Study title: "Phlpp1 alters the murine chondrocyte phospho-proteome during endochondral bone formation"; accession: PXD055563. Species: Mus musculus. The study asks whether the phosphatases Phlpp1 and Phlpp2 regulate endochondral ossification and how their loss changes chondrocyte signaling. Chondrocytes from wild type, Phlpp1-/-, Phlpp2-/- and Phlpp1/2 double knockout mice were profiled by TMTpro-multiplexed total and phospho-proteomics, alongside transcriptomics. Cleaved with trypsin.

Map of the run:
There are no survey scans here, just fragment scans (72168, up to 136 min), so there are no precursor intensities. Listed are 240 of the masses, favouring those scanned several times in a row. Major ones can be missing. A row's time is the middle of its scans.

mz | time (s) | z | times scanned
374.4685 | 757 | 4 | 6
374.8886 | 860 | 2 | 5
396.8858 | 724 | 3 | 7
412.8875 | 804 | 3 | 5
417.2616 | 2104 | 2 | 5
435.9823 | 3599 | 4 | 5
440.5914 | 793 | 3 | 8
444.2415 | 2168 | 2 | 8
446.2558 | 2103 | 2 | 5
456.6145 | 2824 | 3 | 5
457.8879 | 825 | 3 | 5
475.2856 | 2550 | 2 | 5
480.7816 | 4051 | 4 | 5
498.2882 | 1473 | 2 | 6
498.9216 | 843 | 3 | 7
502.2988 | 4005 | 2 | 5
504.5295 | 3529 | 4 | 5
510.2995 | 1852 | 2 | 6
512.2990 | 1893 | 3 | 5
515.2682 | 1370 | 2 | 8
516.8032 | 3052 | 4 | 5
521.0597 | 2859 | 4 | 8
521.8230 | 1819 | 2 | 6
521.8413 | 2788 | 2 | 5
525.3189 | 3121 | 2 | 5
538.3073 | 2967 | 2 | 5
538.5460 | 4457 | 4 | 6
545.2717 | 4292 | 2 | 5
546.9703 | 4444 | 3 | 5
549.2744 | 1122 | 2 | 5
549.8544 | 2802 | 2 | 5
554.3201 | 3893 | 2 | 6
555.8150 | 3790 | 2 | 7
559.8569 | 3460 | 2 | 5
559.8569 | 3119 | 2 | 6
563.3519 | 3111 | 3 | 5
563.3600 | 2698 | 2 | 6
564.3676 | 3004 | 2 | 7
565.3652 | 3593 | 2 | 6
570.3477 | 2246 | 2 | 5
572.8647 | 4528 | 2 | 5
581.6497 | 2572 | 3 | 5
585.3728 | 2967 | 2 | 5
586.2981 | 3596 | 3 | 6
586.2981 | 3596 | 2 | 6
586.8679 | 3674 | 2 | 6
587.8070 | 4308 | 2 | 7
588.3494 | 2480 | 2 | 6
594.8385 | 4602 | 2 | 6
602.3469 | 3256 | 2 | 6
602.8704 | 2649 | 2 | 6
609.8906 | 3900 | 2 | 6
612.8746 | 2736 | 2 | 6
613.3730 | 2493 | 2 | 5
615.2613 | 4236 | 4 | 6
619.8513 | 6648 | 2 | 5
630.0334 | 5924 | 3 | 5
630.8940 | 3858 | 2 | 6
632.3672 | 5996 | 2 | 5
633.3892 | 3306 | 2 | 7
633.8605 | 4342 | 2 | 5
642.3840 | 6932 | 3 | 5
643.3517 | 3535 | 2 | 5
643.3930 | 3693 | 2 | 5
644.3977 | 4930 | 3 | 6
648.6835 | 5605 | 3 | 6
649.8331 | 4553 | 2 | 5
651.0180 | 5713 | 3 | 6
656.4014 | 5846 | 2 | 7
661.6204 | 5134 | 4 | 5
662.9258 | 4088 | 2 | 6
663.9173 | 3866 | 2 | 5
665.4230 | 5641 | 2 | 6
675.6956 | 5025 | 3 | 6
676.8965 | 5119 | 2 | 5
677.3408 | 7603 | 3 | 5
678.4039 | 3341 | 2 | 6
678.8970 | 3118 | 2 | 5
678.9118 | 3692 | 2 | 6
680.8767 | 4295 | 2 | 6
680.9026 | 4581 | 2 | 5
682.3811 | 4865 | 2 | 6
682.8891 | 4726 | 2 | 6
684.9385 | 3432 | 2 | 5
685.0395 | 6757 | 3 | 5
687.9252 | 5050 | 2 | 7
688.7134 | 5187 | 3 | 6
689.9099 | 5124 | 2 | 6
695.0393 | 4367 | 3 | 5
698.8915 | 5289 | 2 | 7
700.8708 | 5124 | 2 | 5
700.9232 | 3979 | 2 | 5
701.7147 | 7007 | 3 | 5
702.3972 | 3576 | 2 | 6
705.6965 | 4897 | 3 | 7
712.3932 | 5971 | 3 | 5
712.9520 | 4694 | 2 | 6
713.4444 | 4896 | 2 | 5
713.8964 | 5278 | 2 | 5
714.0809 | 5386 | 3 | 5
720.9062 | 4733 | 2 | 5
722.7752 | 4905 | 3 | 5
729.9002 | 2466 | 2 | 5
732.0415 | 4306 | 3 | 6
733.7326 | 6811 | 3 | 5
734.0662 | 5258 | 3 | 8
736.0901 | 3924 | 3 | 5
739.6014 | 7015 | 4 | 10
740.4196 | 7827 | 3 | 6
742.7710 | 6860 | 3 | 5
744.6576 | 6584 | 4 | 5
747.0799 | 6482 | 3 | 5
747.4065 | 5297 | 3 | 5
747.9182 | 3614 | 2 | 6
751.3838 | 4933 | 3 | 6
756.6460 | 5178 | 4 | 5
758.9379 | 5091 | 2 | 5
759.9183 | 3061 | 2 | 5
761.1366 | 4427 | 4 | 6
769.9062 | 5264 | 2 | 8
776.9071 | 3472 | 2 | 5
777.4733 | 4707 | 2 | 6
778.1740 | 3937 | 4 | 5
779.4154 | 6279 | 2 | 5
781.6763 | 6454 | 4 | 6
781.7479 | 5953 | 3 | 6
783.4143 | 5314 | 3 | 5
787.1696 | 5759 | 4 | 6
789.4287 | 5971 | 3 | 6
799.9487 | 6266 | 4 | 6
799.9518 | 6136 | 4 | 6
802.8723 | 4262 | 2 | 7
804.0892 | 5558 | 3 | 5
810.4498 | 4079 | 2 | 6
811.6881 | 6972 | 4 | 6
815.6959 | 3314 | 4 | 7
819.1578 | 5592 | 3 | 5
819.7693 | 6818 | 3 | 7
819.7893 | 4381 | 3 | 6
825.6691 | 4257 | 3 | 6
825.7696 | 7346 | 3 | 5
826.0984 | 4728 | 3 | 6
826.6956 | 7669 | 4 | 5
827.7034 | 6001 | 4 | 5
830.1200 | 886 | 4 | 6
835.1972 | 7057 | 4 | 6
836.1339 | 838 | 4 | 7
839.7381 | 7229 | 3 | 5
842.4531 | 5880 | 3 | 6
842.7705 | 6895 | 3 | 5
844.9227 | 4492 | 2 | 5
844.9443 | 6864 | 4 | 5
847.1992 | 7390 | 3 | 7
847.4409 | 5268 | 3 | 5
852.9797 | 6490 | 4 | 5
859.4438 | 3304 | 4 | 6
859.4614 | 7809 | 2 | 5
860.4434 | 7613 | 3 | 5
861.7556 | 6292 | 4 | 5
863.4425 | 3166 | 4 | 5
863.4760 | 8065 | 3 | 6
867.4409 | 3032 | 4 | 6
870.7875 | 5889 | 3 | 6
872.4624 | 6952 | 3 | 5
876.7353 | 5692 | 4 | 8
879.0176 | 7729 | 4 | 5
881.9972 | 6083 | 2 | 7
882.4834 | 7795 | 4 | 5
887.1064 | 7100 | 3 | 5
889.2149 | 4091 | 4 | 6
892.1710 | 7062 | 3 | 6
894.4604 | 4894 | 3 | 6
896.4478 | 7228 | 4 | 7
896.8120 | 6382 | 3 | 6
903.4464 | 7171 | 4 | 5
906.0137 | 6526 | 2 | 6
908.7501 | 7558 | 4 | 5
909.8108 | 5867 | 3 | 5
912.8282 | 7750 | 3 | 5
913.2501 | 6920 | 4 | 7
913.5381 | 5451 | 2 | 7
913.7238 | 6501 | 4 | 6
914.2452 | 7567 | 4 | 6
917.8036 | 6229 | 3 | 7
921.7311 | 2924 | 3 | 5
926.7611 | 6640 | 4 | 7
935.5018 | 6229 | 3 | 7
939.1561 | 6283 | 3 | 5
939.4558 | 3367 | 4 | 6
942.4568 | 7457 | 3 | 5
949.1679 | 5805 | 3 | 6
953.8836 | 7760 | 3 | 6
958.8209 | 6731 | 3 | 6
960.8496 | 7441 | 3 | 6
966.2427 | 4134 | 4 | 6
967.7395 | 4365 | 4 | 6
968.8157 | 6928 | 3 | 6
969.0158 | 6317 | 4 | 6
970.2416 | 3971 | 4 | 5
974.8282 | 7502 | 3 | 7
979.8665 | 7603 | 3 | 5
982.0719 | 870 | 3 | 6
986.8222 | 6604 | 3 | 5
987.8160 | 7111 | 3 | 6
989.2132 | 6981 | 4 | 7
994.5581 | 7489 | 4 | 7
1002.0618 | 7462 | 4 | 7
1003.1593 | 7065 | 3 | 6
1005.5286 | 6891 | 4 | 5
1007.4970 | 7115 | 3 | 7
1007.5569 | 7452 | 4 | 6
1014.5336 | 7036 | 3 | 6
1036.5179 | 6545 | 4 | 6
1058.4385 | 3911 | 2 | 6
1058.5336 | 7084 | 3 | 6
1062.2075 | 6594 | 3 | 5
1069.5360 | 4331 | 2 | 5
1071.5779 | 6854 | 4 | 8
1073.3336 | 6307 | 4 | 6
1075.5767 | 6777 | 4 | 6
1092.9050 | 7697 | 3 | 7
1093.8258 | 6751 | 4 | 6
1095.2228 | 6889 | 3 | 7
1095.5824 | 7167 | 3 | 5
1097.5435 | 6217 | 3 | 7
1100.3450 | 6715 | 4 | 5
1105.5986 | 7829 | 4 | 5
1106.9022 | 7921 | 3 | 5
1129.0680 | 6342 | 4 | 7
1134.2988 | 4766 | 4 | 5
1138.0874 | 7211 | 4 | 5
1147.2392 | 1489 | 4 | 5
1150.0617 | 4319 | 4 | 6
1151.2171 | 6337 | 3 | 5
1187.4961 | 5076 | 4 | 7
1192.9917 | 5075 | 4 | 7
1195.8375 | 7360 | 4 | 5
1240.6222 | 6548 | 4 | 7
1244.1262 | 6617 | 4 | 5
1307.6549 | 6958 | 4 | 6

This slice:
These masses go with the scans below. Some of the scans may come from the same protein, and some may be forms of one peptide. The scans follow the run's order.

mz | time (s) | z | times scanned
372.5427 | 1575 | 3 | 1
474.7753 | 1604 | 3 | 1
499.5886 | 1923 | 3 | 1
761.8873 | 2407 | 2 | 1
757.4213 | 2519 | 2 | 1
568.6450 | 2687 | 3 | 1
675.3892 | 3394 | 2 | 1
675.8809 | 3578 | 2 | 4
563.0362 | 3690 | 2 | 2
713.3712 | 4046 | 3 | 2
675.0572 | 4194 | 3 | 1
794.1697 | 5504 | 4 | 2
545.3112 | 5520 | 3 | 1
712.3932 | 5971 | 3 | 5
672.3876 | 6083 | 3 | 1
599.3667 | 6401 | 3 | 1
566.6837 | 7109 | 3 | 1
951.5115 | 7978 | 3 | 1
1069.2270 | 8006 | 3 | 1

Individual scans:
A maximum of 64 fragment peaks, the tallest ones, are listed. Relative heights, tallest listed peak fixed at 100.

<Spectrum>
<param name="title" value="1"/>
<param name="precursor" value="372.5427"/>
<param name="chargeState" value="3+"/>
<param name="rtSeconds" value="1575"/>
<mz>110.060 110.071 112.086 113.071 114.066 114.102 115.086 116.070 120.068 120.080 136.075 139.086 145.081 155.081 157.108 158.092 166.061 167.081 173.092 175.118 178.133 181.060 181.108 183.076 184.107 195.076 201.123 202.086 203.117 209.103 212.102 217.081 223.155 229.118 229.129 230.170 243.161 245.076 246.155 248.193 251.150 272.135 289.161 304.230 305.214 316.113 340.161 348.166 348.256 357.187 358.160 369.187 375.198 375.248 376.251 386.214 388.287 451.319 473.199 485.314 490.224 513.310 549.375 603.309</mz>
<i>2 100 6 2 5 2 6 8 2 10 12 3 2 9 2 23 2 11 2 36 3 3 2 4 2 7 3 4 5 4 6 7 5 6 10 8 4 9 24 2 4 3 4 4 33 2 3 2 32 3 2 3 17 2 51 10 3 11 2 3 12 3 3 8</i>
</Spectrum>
Proposed sequence: [+304.2071]-AHLDEAR - 99%
Fragment ions:
m/z 110.071: imm H
m/z 376.251: b1+
m/z 175.118: y1+
m/z 305.214: intact tag
m/z 348.256: a1+
m/z 246.155: y2+
m/z 158.092: y1-NH3+
m/z 375.198: y3+
m/z 490.224: y4+
m/z 229.129: y2-NH3+
m/z 245.076: int. DE
m/z 603.309: y5+
m/z 217.081: int. DE-CO
m/z 229.118: int. LD
m/z 112.086: imm R-NH3
m/z 223.155: int. HL-CO
m/z 251.150: int. HL
m/z 201.123: int. LD-CO
m/z 485.314: a2+
m/z 513.310: b2+
m/z 357.187: y3-H2O+
m/z 157.108: y1-H2O+
m/z 473.199: y4-NH3+
m/z 358.160: int. LDE
m/z 316.113: int. DEA

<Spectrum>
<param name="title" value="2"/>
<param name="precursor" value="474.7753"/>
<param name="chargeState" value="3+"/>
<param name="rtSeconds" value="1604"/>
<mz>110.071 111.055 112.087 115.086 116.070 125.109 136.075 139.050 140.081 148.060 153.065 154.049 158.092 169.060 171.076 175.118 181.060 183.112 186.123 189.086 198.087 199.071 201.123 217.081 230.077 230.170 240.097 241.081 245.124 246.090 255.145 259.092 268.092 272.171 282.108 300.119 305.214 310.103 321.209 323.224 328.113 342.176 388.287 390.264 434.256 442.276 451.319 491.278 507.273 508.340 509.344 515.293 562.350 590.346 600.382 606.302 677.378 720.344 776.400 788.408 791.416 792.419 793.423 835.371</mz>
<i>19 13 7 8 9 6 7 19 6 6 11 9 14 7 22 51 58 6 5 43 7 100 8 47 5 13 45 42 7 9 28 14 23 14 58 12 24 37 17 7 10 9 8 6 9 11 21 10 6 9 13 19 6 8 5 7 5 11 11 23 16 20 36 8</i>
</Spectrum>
Proposed sequence: not identified

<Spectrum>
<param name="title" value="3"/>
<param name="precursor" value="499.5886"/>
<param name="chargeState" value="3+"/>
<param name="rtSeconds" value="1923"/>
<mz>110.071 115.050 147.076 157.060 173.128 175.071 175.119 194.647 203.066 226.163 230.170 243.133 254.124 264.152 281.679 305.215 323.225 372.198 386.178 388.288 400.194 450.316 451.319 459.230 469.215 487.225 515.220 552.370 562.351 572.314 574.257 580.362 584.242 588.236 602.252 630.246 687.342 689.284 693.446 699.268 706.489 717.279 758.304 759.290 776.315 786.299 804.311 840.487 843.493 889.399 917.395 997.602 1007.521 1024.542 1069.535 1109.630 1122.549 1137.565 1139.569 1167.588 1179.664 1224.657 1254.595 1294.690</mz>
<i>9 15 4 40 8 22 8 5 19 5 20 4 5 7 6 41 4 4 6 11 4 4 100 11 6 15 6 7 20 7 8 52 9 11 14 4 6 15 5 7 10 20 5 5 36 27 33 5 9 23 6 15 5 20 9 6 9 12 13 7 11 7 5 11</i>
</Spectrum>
Proposed sequence: SDDNRESLEK[+304.2071] - 99%
Fragment ions:
m/z 451.319: y1+
m/z 580.362: y2+
m/z 305.215: intact tag
m/z 776.315: a7+
m/z 804.311: b7+
m/z 786.299: b7-H2O+
m/z 889.399: a8+
m/z 175.071: a2+
m/z 717.279: b6+
m/z 562.351: y2-H2O+
m/z 203.066: b2+
m/z 487.225: int. NRES
m/z 689.284: a6+
m/z 1294.690: y8+
m/z 1179.664: y7+
m/z 588.236: b5+
m/z 699.268: b6-H2O+
m/z 386.178: int. DNR
m/z 515.220: int. DNRE
m/z 281.679: y2-H2O++
m/z 917.395: b8+
m/z 226.163: y1++
m/z 693.446: y3+
m/z 400.194: int. NRE
m/z 243.133: int. LE

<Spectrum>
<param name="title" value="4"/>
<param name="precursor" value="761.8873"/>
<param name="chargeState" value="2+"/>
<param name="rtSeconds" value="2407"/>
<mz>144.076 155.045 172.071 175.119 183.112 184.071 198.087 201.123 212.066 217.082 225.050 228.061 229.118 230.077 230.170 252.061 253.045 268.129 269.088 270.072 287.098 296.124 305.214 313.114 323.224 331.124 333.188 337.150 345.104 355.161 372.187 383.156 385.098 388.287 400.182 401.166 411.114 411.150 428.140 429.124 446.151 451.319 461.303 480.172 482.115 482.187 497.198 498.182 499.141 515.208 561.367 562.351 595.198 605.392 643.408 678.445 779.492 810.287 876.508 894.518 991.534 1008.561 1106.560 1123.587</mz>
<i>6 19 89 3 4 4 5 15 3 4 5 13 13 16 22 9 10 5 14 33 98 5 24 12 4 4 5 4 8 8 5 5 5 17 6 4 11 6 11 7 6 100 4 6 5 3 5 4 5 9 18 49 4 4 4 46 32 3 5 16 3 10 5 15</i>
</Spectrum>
Proposed sequence: NGDIDNDTVQK[+304.2071] - 99%
Fragment ions:
m/z 451.319: y1+
m/z 287.098: b3+
m/z 172.071: b2+
m/z 562.351: y2-NH3+
m/z 678.445: y3+
m/z 270.072: b3-NH3+
m/z 779.492: y4+
m/z 305.214: intact tag
m/z 155.045: b2-NH3+
m/z 561.367: y2-H2O+
m/z 894.518: y5+
m/z 230.077: int. DN
m/z 201.123: int. TV
m/z 1123.587: y7+
m/z 269.088: b3-H2O+
m/z 229.118: int. DI
m/z 313.114: int. NDT-H2O
m/z 1008.561: y6+
m/z 515.208: b5+
m/z 345.104: int. DND
m/z 446.151: int. DNDT
m/z 144.076: a2+
m/z 400.182: b4+
m/z 1106.560: y7-NH3+
m/z 876.508: y5-H2O+
m/z 383.156: b4-NH3+
m/z 497.198: b5-H2O+
m/z 372.187: a4+
m/z 401.166: int. GDID
m/z 331.124: int. NDT
m/z 498.182: b5-NH3+
m/z 183.112: int. TV-H2O
m/z 217.082: int. DT
m/z 991.534: y6-NH3+

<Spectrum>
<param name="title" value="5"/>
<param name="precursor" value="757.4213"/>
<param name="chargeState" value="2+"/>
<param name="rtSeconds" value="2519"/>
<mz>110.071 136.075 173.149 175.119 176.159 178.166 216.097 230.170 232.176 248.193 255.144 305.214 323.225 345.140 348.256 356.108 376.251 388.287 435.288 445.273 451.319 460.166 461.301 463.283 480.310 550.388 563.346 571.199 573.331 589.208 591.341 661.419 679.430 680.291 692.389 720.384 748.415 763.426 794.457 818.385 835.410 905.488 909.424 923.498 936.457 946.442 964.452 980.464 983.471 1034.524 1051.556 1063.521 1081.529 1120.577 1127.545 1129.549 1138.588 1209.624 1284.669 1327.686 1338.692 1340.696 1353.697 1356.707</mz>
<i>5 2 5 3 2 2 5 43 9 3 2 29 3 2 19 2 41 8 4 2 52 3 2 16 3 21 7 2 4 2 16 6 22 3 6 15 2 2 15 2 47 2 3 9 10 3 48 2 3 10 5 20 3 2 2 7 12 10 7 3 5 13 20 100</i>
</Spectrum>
Proposed sequence: [+304.2071]-ASQEDEVK[+304.2071] - 99%
Fragment ions:
m/z 451.319: y1+
m/z 964.452: b6+
m/z 835.410: b5+
m/z 376.251: b1+
m/z 305.214: intact tag
m/z 679.430: y3+
m/z 550.388: y2+
m/z 1063.521: b7+
m/z 348.256: a1+
m/z 591.341: b3+
m/z 463.283: b2+
m/z 720.384: b4+
m/z 794.457: y4+
m/z 1138.588: y7+
m/z 936.457: a6+
m/z 1034.524: y6-NH3+
m/z 923.498: y5+
m/z 563.346: a3+
m/z 661.419: y3-H2O+
m/z 692.389: a4+
m/z 216.097: int. SQ
m/z 1051.556: y6+
m/z 435.288: a2+
m/z 573.331: b3-H2O+
m/z 460.166: int. SQED
m/z 946.442: b6-H2O+
m/z 445.273: b2-H2O+
m/z 818.385: b5-NH3+
m/z 748.415: precursor-H2O++
m/z 905.488: y5-H2O+
m/z 1120.577: y7-H2O+
m/z 345.140: int. SQE

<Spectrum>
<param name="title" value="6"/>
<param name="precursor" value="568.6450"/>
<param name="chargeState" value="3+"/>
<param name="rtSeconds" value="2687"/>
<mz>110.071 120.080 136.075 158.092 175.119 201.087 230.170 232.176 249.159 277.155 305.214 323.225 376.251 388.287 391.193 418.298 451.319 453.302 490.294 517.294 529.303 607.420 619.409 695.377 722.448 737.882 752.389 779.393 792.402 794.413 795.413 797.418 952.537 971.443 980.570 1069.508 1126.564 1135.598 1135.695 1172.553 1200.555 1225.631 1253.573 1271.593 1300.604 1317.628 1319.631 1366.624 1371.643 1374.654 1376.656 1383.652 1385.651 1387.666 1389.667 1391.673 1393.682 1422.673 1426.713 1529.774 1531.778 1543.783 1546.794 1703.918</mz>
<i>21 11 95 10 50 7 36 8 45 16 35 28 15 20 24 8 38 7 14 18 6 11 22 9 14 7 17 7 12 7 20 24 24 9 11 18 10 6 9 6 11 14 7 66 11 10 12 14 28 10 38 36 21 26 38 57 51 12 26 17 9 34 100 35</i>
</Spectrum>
Proposed sequence: [+304.2071]-ANFDK[+304.2071]ESER - 90%
Fragment ions:
m/z 175.119: y1+
m/z 305.214: intact tag
m/z 1703.918: precursor+
m/z 391.193: y3+
m/z 952.537: y5+
m/z 752.389: b4+
m/z 376.251: b1+
m/z 490.294: b2+
m/z 120.080: imm F
m/z 158.092: y1-NH3+

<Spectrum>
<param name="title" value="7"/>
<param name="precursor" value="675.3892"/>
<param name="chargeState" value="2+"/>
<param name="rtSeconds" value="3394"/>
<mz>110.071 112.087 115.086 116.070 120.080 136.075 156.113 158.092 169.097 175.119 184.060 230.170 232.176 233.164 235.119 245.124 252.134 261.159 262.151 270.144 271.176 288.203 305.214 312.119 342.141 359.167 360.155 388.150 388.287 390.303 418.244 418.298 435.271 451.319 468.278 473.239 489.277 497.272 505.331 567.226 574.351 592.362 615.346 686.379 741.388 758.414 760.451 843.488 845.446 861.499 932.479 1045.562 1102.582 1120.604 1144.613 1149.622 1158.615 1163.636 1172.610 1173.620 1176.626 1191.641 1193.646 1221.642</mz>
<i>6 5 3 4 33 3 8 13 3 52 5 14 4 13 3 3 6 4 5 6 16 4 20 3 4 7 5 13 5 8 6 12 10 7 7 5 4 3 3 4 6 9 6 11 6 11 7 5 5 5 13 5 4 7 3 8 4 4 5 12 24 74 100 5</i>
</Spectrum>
Proposed sequence: [+304.2071]-LSSPATLNSR - 99%
Fragment ions:
m/z 175.119: y1+
m/z 305.214: intact tag
m/z 932.479: y9+
m/z 158.092: y1-NH3+
m/z 418.298: b1+
m/z 758.414: y7+
m/z 592.362: b3+
m/z 390.303: a1+
m/z 359.167: y3-NH3+
m/z 760.451: b5+
m/z 741.388: y7-NH3+
m/z 270.144: int. PAT
m/z 574.351: b3-H2O+
m/z 252.134: int. PAT-H2O
m/z 845.446: y8+
m/z 262.151: y2+
m/z 861.499: b6+
m/z 843.488: b6-H2O+
m/z 112.087: imm R-NH3
m/z 489.277: y4+
m/z 505.331: b2+
m/z 497.272: int. PATLN
m/z 245.124: y2-NH3+

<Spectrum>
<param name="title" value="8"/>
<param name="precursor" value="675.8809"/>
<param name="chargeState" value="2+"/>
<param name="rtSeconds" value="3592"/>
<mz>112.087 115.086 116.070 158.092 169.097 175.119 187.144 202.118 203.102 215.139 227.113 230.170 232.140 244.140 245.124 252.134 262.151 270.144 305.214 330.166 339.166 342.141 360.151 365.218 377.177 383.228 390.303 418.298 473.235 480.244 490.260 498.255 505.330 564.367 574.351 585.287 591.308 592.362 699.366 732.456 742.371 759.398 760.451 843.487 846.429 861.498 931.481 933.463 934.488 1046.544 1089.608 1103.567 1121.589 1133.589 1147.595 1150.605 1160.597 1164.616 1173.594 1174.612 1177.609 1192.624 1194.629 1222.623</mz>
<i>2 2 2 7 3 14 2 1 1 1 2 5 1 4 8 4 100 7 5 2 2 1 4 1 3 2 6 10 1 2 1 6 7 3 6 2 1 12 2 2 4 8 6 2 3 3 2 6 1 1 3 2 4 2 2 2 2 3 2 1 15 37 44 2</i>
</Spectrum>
Against scan 7, this peptide measures about 0.98 Da heavier. Recurring here: that scan's b1+, b2+, b3+, b5+, b6+, y1+ and y2+. Shifted by that mass: scan 7's y4+ to 490.260, y7+ to 759.398, y8+ to 846.429, y9+ to 933.463.
Proposed sequence: [+304.2071]-LSSPATLN[+0.9840]SR - 99%
Fragment ions:
m/z 262.151: y2+
m/z 175.119: y1+
m/z 592.362: b3+
m/z 418.298: b1+
m/z 245.124: y2-NH3+
m/z 759.398: y7+
m/z 270.144: int. PAT
m/z 505.330: b2+
m/z 158.092: y1-NH3+
m/z 760.451: b5+
m/z 933.463: y9+
m/z 390.303: a1+
m/z 574.351: b3-H2O+
m/z 498.255: int. PATLN[+0.9840]
m/z 305.214: intact tag
m/z 252.134: int. PAT-H2O
m/z 360.151: y3-NH3+
m/z 742.371: y7-NH3+
m/z 244.140: y2-H2O+
m/z 169.097: int. PA
m/z 861.498: b6+
m/z 1089.608: b8+
m/z 377.177: y3+
m/z 846.429: y8+
m/z 564.367: a3+
m/z 843.487: b6-H2O+
m/z 585.287: int. PATLN[+0.9840]S
m/z 330.166: int. TLN[+0.9840]
m/z 383.228: int. PATL
m/z 112.087: imm R-NH3
m/z 732.456: a5+
m/z 187.144: int. TL-CO
m/z 490.260: y4+
m/z 591.308: y5+
m/z 215.139: int. TL
m/z 473.235: y4-NH3+

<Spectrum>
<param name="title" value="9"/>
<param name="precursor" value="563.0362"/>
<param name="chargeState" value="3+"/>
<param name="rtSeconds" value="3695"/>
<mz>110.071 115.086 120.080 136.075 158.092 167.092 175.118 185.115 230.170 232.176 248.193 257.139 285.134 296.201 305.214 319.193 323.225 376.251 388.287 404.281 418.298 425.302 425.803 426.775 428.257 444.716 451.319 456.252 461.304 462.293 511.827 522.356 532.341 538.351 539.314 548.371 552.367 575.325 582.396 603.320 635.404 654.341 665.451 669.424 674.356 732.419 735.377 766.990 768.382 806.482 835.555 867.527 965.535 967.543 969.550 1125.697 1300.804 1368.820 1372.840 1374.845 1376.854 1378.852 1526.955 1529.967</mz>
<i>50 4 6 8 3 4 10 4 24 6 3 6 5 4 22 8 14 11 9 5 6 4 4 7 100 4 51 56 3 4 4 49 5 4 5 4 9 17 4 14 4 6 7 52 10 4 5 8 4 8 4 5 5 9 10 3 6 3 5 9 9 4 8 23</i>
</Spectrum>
Proposed sequence: [+304.2071]-K[+304.2071]DAVLTK[+304.2071] - 90%
Fragment ions:
m/z 451.319: y1+
m/z 305.214: intact tag
m/z 552.367: y2+
m/z 665.451: y3+
m/z 426.775: b2++
m/z 835.555: y5+
m/z 462.293: b3++
m/z 511.827: b4++

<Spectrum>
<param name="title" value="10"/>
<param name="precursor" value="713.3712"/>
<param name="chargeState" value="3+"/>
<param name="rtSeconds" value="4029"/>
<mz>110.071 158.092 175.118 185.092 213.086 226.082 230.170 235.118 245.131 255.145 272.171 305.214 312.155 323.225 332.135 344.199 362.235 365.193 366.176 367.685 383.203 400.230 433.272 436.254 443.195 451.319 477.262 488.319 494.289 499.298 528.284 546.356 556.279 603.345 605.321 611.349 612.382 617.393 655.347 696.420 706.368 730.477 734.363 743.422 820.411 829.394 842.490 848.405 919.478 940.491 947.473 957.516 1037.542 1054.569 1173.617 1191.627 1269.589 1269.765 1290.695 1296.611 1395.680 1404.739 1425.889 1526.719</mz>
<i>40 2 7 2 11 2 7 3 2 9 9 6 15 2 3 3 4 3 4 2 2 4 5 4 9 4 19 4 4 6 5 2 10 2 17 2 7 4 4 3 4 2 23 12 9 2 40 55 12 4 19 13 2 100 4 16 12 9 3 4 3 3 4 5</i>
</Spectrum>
Proposed sequence: [+304.2071]-GDQENVHPDVMLVQPR - 99%
Fragment ions:
m/z 1054.569: y9+
m/z 848.405: b5+
m/z 110.071: imm H
m/z 842.490: y7+
m/z 734.363: b4+
m/z 477.262: b2+
m/z 947.473: b6+
m/z 605.321: b3+
m/z 1191.627: y10+
m/z 312.155: int. PDV
m/z 957.516: y8+
m/z 919.478: a6+
m/z 743.422: y6+
m/z 213.086: int. PD
m/z 556.279: int. PDVML
m/z 255.145: y2-NH3+
m/z 820.411: b12++
m/z 272.171: y2+
m/z 443.195: int. PDVM
m/z 612.382: y5+
m/z 175.118: y1+
m/z 305.214: intact tag
m/z 499.298: y4+
m/z 1526.719: b11+
m/z 1173.617: y10-H2O+
m/z 655.347: int. PDVMLV
m/z 1296.611: b9+
m/z 706.368: a4+
m/z 940.491: y8-NH3+
m/z 400.230: y3+
m/z 362.235: b1+
m/z 344.199: int. VML
m/z 235.118: int. HP
m/z 1404.739: y12+
m/z 1395.680: b10+
m/z 1290.695: y11+
m/z 383.203: y3-NH3+
m/z 1037.542: y9-NH3+
m/z 158.092: y1-NH3+
m/z 185.092: int. PD-CO
m/z 245.131: int. ML

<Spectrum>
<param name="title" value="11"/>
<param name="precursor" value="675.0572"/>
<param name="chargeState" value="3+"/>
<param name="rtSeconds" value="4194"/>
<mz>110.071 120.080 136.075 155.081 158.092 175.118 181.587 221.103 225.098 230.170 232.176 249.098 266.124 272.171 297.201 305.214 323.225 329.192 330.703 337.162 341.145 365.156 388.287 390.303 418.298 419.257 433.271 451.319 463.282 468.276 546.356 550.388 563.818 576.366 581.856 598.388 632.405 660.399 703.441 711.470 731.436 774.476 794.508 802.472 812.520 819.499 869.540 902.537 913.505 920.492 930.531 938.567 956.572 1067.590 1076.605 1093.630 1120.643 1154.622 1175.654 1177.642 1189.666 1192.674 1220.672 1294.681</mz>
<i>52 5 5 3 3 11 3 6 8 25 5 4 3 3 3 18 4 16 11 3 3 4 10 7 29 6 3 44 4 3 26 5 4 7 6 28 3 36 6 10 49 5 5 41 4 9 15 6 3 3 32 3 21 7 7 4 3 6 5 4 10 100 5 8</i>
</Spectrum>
Proposed sequence: [+304.2071]-LQNAAQHSGTLFK[+304.2071] - 99%
Fragment ions:
m/z 110.071: imm H
m/z 731.436: b4+
m/z 451.319: y1+
m/z 802.472: b5+
m/z 660.399: b3+
m/z 930.531: b6+
m/z 418.298: b1+
m/z 598.388: y2+
m/z 546.356: b2+
m/z 956.572: y6+
m/z 305.214: intact tag
m/z 869.540: y5+
m/z 711.470: y3+
m/z 225.098: int. HS
m/z 1294.681: b10-H2O+
m/z 1076.605: y7-NH3+
m/z 390.303: a1+
m/z 1067.590: b7+
m/z 703.441: a4+
m/z 902.537: a6+
m/z 1154.622: b8+
m/z 120.080: imm F
m/z 774.476: a5+
m/z 794.508: y4-H2O+
m/z 812.520: y4+
m/z 1093.630: y7+
m/z 632.405: a3+
m/z 913.505: b6-NH3+
m/z 337.162: int. AQH
m/z 938.567: y6-H2O+
m/z 266.124: int. QH

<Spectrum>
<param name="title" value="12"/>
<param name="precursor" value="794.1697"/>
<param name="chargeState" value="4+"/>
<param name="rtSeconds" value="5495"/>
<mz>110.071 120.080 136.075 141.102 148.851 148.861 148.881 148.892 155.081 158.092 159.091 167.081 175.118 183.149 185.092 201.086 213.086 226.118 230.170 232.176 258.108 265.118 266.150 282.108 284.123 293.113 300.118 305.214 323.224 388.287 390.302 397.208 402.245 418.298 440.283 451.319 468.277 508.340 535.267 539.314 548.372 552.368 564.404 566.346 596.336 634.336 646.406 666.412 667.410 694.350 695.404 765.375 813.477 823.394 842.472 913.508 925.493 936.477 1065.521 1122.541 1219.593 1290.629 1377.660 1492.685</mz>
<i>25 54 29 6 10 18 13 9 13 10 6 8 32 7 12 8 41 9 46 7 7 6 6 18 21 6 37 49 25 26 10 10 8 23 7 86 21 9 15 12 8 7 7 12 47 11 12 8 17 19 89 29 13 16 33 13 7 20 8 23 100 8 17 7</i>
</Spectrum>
Proposed sequence: [+304.2071]-YAGVFAENAEDADGK[+304.2071]DVFNTK[+304.2071] - 99%
Fragment ions:
m/z 695.404: b4+
m/z 451.319: y1+
m/z 120.080: imm F
m/z 305.214: intact tag
m/z 596.336: b3+
m/z 842.472: b5+
m/z 136.075: imm Y
m/z 468.277: b1+
m/z 667.410: a4+
m/z 813.477: y4+
m/z 913.508: b6+
m/z 539.314: b2+
m/z 666.412: y3+
m/z 440.283: a1+
m/z 552.368: y2+

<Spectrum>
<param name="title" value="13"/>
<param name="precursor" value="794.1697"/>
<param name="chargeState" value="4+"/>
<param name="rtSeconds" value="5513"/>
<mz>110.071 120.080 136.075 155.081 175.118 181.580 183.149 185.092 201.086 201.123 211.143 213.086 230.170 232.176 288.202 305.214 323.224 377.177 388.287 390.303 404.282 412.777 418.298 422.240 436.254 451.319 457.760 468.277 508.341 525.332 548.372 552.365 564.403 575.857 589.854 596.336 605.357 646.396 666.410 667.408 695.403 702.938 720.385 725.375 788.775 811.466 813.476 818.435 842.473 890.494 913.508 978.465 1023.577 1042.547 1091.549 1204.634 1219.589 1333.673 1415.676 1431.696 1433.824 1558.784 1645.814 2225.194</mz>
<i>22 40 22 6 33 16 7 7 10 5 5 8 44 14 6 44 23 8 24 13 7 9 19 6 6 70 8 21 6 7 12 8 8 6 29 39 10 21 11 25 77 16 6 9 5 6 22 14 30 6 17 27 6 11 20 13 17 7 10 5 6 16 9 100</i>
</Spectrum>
Same precursor as scan 12 and at about the same time. The peaks in common include that scan's b3+, b4+, b5+, b6+, y1+, y2+, y3+ and y4+.
Proposed sequence: [+304.2071]-YAGVFAENAEDADGK[+304.2071]DVFNTK[+304.2071] - 99%
Fragment ions:
m/z 695.403: b4+
m/z 451.319: y1+
m/z 305.214: intact tag
m/z 120.080: imm F
m/z 596.336: b3+
m/z 842.473: b5+
m/z 667.408: a4+
m/z 136.075: imm Y
m/z 813.476: y4+
m/z 468.277: b1+
m/z 913.508: b6+
m/z 1042.547: b7+
m/z 666.410: y3+
m/z 605.357: int. DGK[+304.2071]
m/z 552.365: y2+
m/z 720.385: int. DGK[+304.2071]D
Likely also present: [+304.2071]-K[+304.2071]SPQELLC[+57.0215]GASLISDR, charge 3, m/z 794.78; its peaks: y1+ 175.118, y3+ 377.177, y8+ 818.435, y9+ 978.465, y10+ 1091.549, y11+ 1204.634, y12+ 1333.673, y14+ 1558.784, y15+ 1645.814

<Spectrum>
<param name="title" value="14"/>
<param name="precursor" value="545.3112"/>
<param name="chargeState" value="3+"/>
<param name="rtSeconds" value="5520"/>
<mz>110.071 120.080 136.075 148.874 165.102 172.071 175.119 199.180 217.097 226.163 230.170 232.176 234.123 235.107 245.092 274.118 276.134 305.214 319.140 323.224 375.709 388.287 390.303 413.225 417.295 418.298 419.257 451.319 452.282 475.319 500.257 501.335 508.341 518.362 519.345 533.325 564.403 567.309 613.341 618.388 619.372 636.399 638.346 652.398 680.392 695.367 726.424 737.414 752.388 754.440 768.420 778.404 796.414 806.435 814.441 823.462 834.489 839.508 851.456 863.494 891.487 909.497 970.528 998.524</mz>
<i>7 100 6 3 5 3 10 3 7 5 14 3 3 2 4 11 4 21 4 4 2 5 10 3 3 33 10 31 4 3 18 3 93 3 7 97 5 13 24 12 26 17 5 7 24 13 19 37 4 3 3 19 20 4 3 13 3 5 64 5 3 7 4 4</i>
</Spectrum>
Proposed sequence: [+304.2071]-LDFGNFQGK[+304.2071] - 99%
Fragment ions:
m/z 120.080: imm F
m/z 533.325: b2+
m/z 508.341: y2+
m/z 851.456: b5+
m/z 737.414: b4+
m/z 418.298: b1+
m/z 451.319: y1+
m/z 619.372: y3-NH3+
m/z 680.392: b3+
m/z 305.214: intact tag
m/z 636.399: y3+
m/z 823.462: a5+
m/z 618.388: y3-H2O+
m/z 390.303: a1+
m/z 652.398: a3+
m/z 226.163: y1++
m/z 970.528: a6+
m/z 319.140: int. FGN
m/z 276.134: int. FQ
m/z 998.524: b6+
m/z 172.071: int. GN

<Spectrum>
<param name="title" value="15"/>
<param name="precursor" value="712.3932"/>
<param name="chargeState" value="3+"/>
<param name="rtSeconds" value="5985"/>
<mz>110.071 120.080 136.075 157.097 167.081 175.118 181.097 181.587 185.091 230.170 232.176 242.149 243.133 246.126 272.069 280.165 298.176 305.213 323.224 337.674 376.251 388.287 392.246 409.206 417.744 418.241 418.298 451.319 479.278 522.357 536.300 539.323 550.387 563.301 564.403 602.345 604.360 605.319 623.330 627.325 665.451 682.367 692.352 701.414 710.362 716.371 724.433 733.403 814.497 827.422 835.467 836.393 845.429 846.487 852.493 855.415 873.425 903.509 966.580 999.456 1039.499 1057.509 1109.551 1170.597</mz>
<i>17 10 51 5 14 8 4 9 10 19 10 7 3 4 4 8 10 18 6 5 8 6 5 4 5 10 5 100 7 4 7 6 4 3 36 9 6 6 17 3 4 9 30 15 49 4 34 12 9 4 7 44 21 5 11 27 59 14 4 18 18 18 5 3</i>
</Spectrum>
Proposed sequence: [+304.2071]-SSGSSYPSLLQC[+57.0215]LK[+304.2071] - 99%
Fragment ions:
m/z 451.319: y1+
m/z 873.425: b6+
m/z 136.075: imm Y
m/z 710.362: b5+
m/z 564.403: y2+
m/z 724.433: y3+
m/z 692.352: b5-H2O+
m/z 855.415: b6-H2O+
m/z 845.429: a6+
m/z 1039.499: b8-H2O+
m/z 1057.509: b8+
m/z 305.213: intact tag
m/z 623.330: b4+
m/z 167.081: int. PS-H2O
m/z 852.493: y4+
m/z 185.091: int. PS
m/z 298.176: int. PSL
m/z 682.367: a5+
m/z 280.165: int. PSL-H2O
m/z 242.149: int. LQ
m/z 835.467: y4-NH3+
m/z 536.300: b3+
m/z 479.278: b2+
m/z 605.319: b4-H2O+
m/z 392.246: b1+
m/z 157.097: int. PS-CO
m/z 1170.597: b9+

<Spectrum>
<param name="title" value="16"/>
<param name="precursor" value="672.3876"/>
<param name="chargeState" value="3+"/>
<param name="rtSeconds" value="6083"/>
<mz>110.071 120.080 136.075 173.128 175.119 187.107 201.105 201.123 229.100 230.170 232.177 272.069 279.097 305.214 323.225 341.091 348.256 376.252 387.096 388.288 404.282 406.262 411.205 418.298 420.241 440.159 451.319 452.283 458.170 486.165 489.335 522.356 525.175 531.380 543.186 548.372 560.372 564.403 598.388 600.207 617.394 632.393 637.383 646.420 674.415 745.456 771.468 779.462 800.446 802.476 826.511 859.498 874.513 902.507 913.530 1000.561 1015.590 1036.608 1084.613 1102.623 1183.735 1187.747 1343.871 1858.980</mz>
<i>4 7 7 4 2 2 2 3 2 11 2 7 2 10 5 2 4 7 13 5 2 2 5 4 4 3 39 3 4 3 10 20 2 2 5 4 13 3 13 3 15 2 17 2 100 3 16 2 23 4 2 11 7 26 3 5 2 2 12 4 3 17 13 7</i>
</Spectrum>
Proposed sequence: [+304.2071]-ALAGGPMISIYDAK[+304.2071] - 99%
Fragment ions:
m/z 674.415: b5+
m/z 451.319: y1+
m/z 902.507: b7+
m/z 800.446: y4+
m/z 522.356: y2+
m/z 637.383: y3+
m/z 771.468: b6+
m/z 617.394: b4+
m/z 560.372: b3+
m/z 1084.613: b9-H2O+
m/z 305.214: intact tag
m/z 489.335: b2+
m/z 376.252: b1+
m/z 136.075: imm Y
m/z 874.513: a7+
m/z 1000.561: y6+
m/z 348.256: a1+
m/z 1102.623: b9+
m/z 173.128: int. IS-CO
m/z 201.123: int. IS
m/z 913.530: y5+
m/z 1015.590: b8+
m/z 229.100: int. PM
m/z 201.105: int. PM-CO
m/z 279.097: int. YD
m/z 646.420: a5+

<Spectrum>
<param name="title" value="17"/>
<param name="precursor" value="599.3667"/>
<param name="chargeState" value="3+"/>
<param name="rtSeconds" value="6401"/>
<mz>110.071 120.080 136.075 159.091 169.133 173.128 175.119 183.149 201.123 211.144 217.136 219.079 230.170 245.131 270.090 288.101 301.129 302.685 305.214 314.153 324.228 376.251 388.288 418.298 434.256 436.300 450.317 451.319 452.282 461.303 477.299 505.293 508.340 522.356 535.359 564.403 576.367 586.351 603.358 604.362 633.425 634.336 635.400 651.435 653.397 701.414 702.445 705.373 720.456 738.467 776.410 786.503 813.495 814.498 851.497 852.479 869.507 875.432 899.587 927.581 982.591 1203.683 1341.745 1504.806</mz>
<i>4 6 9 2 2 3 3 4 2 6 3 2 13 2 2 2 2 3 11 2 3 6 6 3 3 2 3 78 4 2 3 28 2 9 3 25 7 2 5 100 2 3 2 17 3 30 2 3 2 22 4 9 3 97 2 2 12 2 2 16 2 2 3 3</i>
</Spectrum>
Proposed sequence: [+304.2071]-AEVPLIMSSIK[+304.2071] - 99%
Fragment ions:
m/z 604.362: b3+
m/z 814.498: b5+
m/z 451.319: y1+
m/z 701.414: b4+
m/z 505.293: b2+
m/z 564.403: y2+
m/z 738.467: y4+
m/z 651.435: y3+
m/z 927.581: b6+
m/z 869.507: y5+
m/z 305.214: intact tag
m/z 786.503: a5+
m/z 576.367: a3+
m/z 211.144: int. PL
m/z 376.251: b1+
m/z 183.149: int. PL-CO
m/z 217.136: int. IM-CO
m/z 173.128: int. SI-CO
m/z 324.228: int. PLI
m/z 477.299: a2+
m/z 852.479: y5-NH3+
m/z 899.587: a6+
m/z 720.456: y4-H2O+
m/z 851.497: y5-H2O+
m/z 586.351: b3-H2O+
m/z 245.131: int. IM
m/z 219.079: int. MS
m/z 633.425: y3-H2O+
m/z 201.123: int. SI
m/z 982.591: y6+

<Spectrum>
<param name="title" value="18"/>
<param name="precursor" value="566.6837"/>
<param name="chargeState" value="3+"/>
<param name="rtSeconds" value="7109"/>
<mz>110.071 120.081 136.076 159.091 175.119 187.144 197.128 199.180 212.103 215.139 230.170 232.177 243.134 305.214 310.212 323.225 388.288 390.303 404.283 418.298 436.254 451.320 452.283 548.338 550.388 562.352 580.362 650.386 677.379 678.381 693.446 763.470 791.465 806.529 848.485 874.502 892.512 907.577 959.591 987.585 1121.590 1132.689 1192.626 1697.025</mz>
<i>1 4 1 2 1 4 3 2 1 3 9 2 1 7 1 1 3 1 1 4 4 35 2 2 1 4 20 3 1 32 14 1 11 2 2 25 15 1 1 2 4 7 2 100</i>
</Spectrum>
Proposed sequence: [+304.2071]-MELITILEK[+304.2071] - 99%
Fragment ions:
m/z 451.320: y1+
m/z 678.381: b3+
m/z 874.502: b5-H2O+
m/z 580.362: y2+
m/z 892.512: b5+
m/z 693.446: y3+
m/z 791.465: b4+
m/z 305.214: intact tag
m/z 562.352: y2-H2O+
m/z 436.254: b1+
m/z 187.144: int. IT-CO
m/z 650.386: a3+
m/z 215.139: int. IT
m/z 197.128: int. IT-H2O
m/z 806.529: y4+
m/z 987.585: b6-H2O+
m/z 907.577: y5+
m/z 243.134: int. EL
m/z 763.470: a4+

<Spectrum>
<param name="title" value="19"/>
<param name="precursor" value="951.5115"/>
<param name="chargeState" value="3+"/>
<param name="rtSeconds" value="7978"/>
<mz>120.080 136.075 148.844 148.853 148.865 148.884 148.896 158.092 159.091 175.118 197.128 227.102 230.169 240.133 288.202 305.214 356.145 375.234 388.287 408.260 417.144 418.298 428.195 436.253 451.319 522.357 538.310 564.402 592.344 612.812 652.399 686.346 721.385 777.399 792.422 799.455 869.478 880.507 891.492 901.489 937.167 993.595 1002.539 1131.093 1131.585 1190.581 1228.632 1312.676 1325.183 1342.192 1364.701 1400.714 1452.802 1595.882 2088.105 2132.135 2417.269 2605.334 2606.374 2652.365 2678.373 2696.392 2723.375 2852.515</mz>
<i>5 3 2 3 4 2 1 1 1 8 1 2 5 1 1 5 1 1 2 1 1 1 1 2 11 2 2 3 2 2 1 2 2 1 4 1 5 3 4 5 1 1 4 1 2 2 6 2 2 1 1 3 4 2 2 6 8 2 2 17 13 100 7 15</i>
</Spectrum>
Proposed sequence: [+304.2071]-MGVEAVIALLEATPETPAC[+57.0215]VVSLR + a sodium ion in place of a proton (+21.982 Da) (site open) - 90%
Fragment ions:
m/z 2852.515: precursor+
m/z 175.118: y1+
m/z 2417.269: y23+
m/z 1228.632: y11+
m/z 2132.135: y20+
m/z 901.489: y8+
m/z 305.214: intact tag
m/z 1002.539: y9+
m/z 792.422: b5+
m/z 891.492: b6+
m/z 1452.802: b11+
m/z 1400.714: y13+
m/z 436.253: b1+
m/z 721.385: b4+
m/z 1131.585: y10+
m/z 592.344: b3+
m/z 288.202: y2+
m/z 408.260: a1+
m/z 1131.093: y21++
m/z 375.234: y3+
m/z 428.195: int. PAC[+57.0215]V
m/z 158.092: y1-NH3+

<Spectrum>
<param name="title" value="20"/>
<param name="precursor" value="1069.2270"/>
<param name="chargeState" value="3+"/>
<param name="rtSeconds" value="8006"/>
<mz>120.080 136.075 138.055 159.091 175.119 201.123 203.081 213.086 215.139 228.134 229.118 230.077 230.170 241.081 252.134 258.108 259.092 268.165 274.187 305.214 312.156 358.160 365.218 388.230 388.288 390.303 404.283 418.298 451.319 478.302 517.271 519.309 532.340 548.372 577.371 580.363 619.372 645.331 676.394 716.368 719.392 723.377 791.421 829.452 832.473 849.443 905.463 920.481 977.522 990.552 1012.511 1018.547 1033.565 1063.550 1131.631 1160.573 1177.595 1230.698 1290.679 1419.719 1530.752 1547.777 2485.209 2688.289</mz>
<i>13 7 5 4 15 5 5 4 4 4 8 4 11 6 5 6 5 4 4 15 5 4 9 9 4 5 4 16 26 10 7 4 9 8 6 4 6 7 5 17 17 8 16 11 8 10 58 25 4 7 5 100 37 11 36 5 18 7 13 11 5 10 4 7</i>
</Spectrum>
Proposed sequence: [+304.2071]-LNSGDNLIVEEAVQELNSFLAQENVR - 99%
Fragment ions:
m/z 1018.547: b7+
m/z 905.463: b6+
m/z 1131.631: b8+
m/z 1177.595: y10+
m/z 716.368: y6+
m/z 418.298: b1+
m/z 791.421: b5+
m/z 175.119: y1+
m/z 305.214: intact tag
m/z 1290.679: y11+
m/z 120.080: imm F
m/z 829.452: y7+
m/z 1063.550: y9+
m/z 1419.719: y12+
m/z 1547.777: y13+
m/z 532.340: b2+
m/z 388.230: y3+
m/z 229.118: int. VE
m/z 517.271: y4+
m/z 645.331: y5+
m/z 1230.698: b9+
m/z 990.552: a7+
m/z 258.108: int. QE
m/z 619.372: b3+
m/z 241.081: int. EE-H2O
m/z 201.123: int. VE-CO
m/z 1530.752: y13-NH3+
m/z 390.303: a1+
m/z 1160.573: y10-NH3+
m/z 676.394: b4+
m/z 259.092: int. EE
m/z 358.160: int. VEE
m/z 228.134: int. NL
m/z 230.077: int. DN
m/z 274.187: y2+

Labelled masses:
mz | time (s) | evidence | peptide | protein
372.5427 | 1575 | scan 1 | [+304.2071]-AHLDEAR | Rnf20
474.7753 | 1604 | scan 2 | not assigned | -
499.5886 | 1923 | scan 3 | SDDNRESLEK[+304.2071] | Cmpk1
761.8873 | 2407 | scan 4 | NGDIDNDTVQK[+304.2071] | Pfkp
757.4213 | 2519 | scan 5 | [+304.2071]-ASQEDEVK[+304.2071] | Rnf20
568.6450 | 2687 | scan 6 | [+304.2071]-ANFDK[+304.2071]ESER | Kpnb1
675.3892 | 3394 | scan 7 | [+304.2071]-LSSPATLNSR | Trypsin (P00761) of Sus scrofa, a contaminant
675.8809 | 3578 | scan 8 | [+304.2071]-LSSPATLN[+0.9840]SR | Trypsin (P00761) of Sus scrofa, a contaminant
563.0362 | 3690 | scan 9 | [+304.2071]-K[+304.2071]DAVLTK[+304.2071] | Rnf20 (or a close relative)
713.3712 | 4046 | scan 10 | [+304.2071]-GDQENVHPDVMLVQPR | Kpnb1
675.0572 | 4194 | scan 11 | [+304.2071]-LQNAAQHSGTLFK[+304.2071] | Raph1
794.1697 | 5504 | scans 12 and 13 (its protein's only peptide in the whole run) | [+304.2071]-YAGVFAENAEDADGK[+304.2071]DVFNTK[+304.2071] | C1galt1c1 (rests on one peptide)
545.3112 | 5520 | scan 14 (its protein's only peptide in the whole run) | [+304.2071]-LDFGNFQGK[+304.2071] | Ggct (rests on one peptide)
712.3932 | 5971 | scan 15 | [+304.2071]-SSGSSYPSLLQC[+57.0215]LK[+304.2071] | Trypsin (P00761) of Sus scrofa, a contaminant
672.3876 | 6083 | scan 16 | [+304.2071]-ALAGGPMISIYDAK[+304.2071] | Ntan1
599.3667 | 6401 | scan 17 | [+304.2071]-AEVPLIMSSIK[+304.2071] | Ntan1
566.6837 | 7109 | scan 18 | [+304.2071]-MELITILEK[+304.2071] | Kpnb1
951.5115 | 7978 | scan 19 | [+304.2071]-MGVEAVIALLEATPETPAC[+57.0215]VVSLR and a sodium ion in place of a proton (+21.982 Da), position not fixed by the fragments | Pfkp
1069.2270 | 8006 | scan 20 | [+304.2071]-LNSGDNLIVEEAVQELNSFLAQENVR | Rnf20

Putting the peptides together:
- Scans 1, 5, 9 and 20: 4 peptides of E3 ubiquitin-protein ligase BRE1A (Rnf20, Q5DTM8). These scans cover residues 206-231, 400-406, 552-559 and 928-934 of its 973 residues. 1 of the peptides could also come from a close relative.
- Scans 4 and 19: 2 peptides of ATP-dependent 6-phosphofructokinase, platelet type (Pfkp, Q9WUA3). These scans cover residues 150-160 and 324-347 of its 784 residues.
- Scans 6, 10 and 18: 3 peptides of Importin subunit beta-1 (Kpnb1, P70168). These scans cover residues 1-9, 207-215 and 778-793 of its 876 residues.
- Scans 7, 8 and 15: 2 peptides of Trypsin (P00761, Sus scrofa), a common contaminant. These scans cover residues 98-107 and 134-147 of its 231 residues.
- Scans 16 and 17: 2 peptides of Protein N-terminal asparagine amidohydrolase (Ntan1, Q64311). These scans cover residues 100-110 and 208-221 of its 310 residues.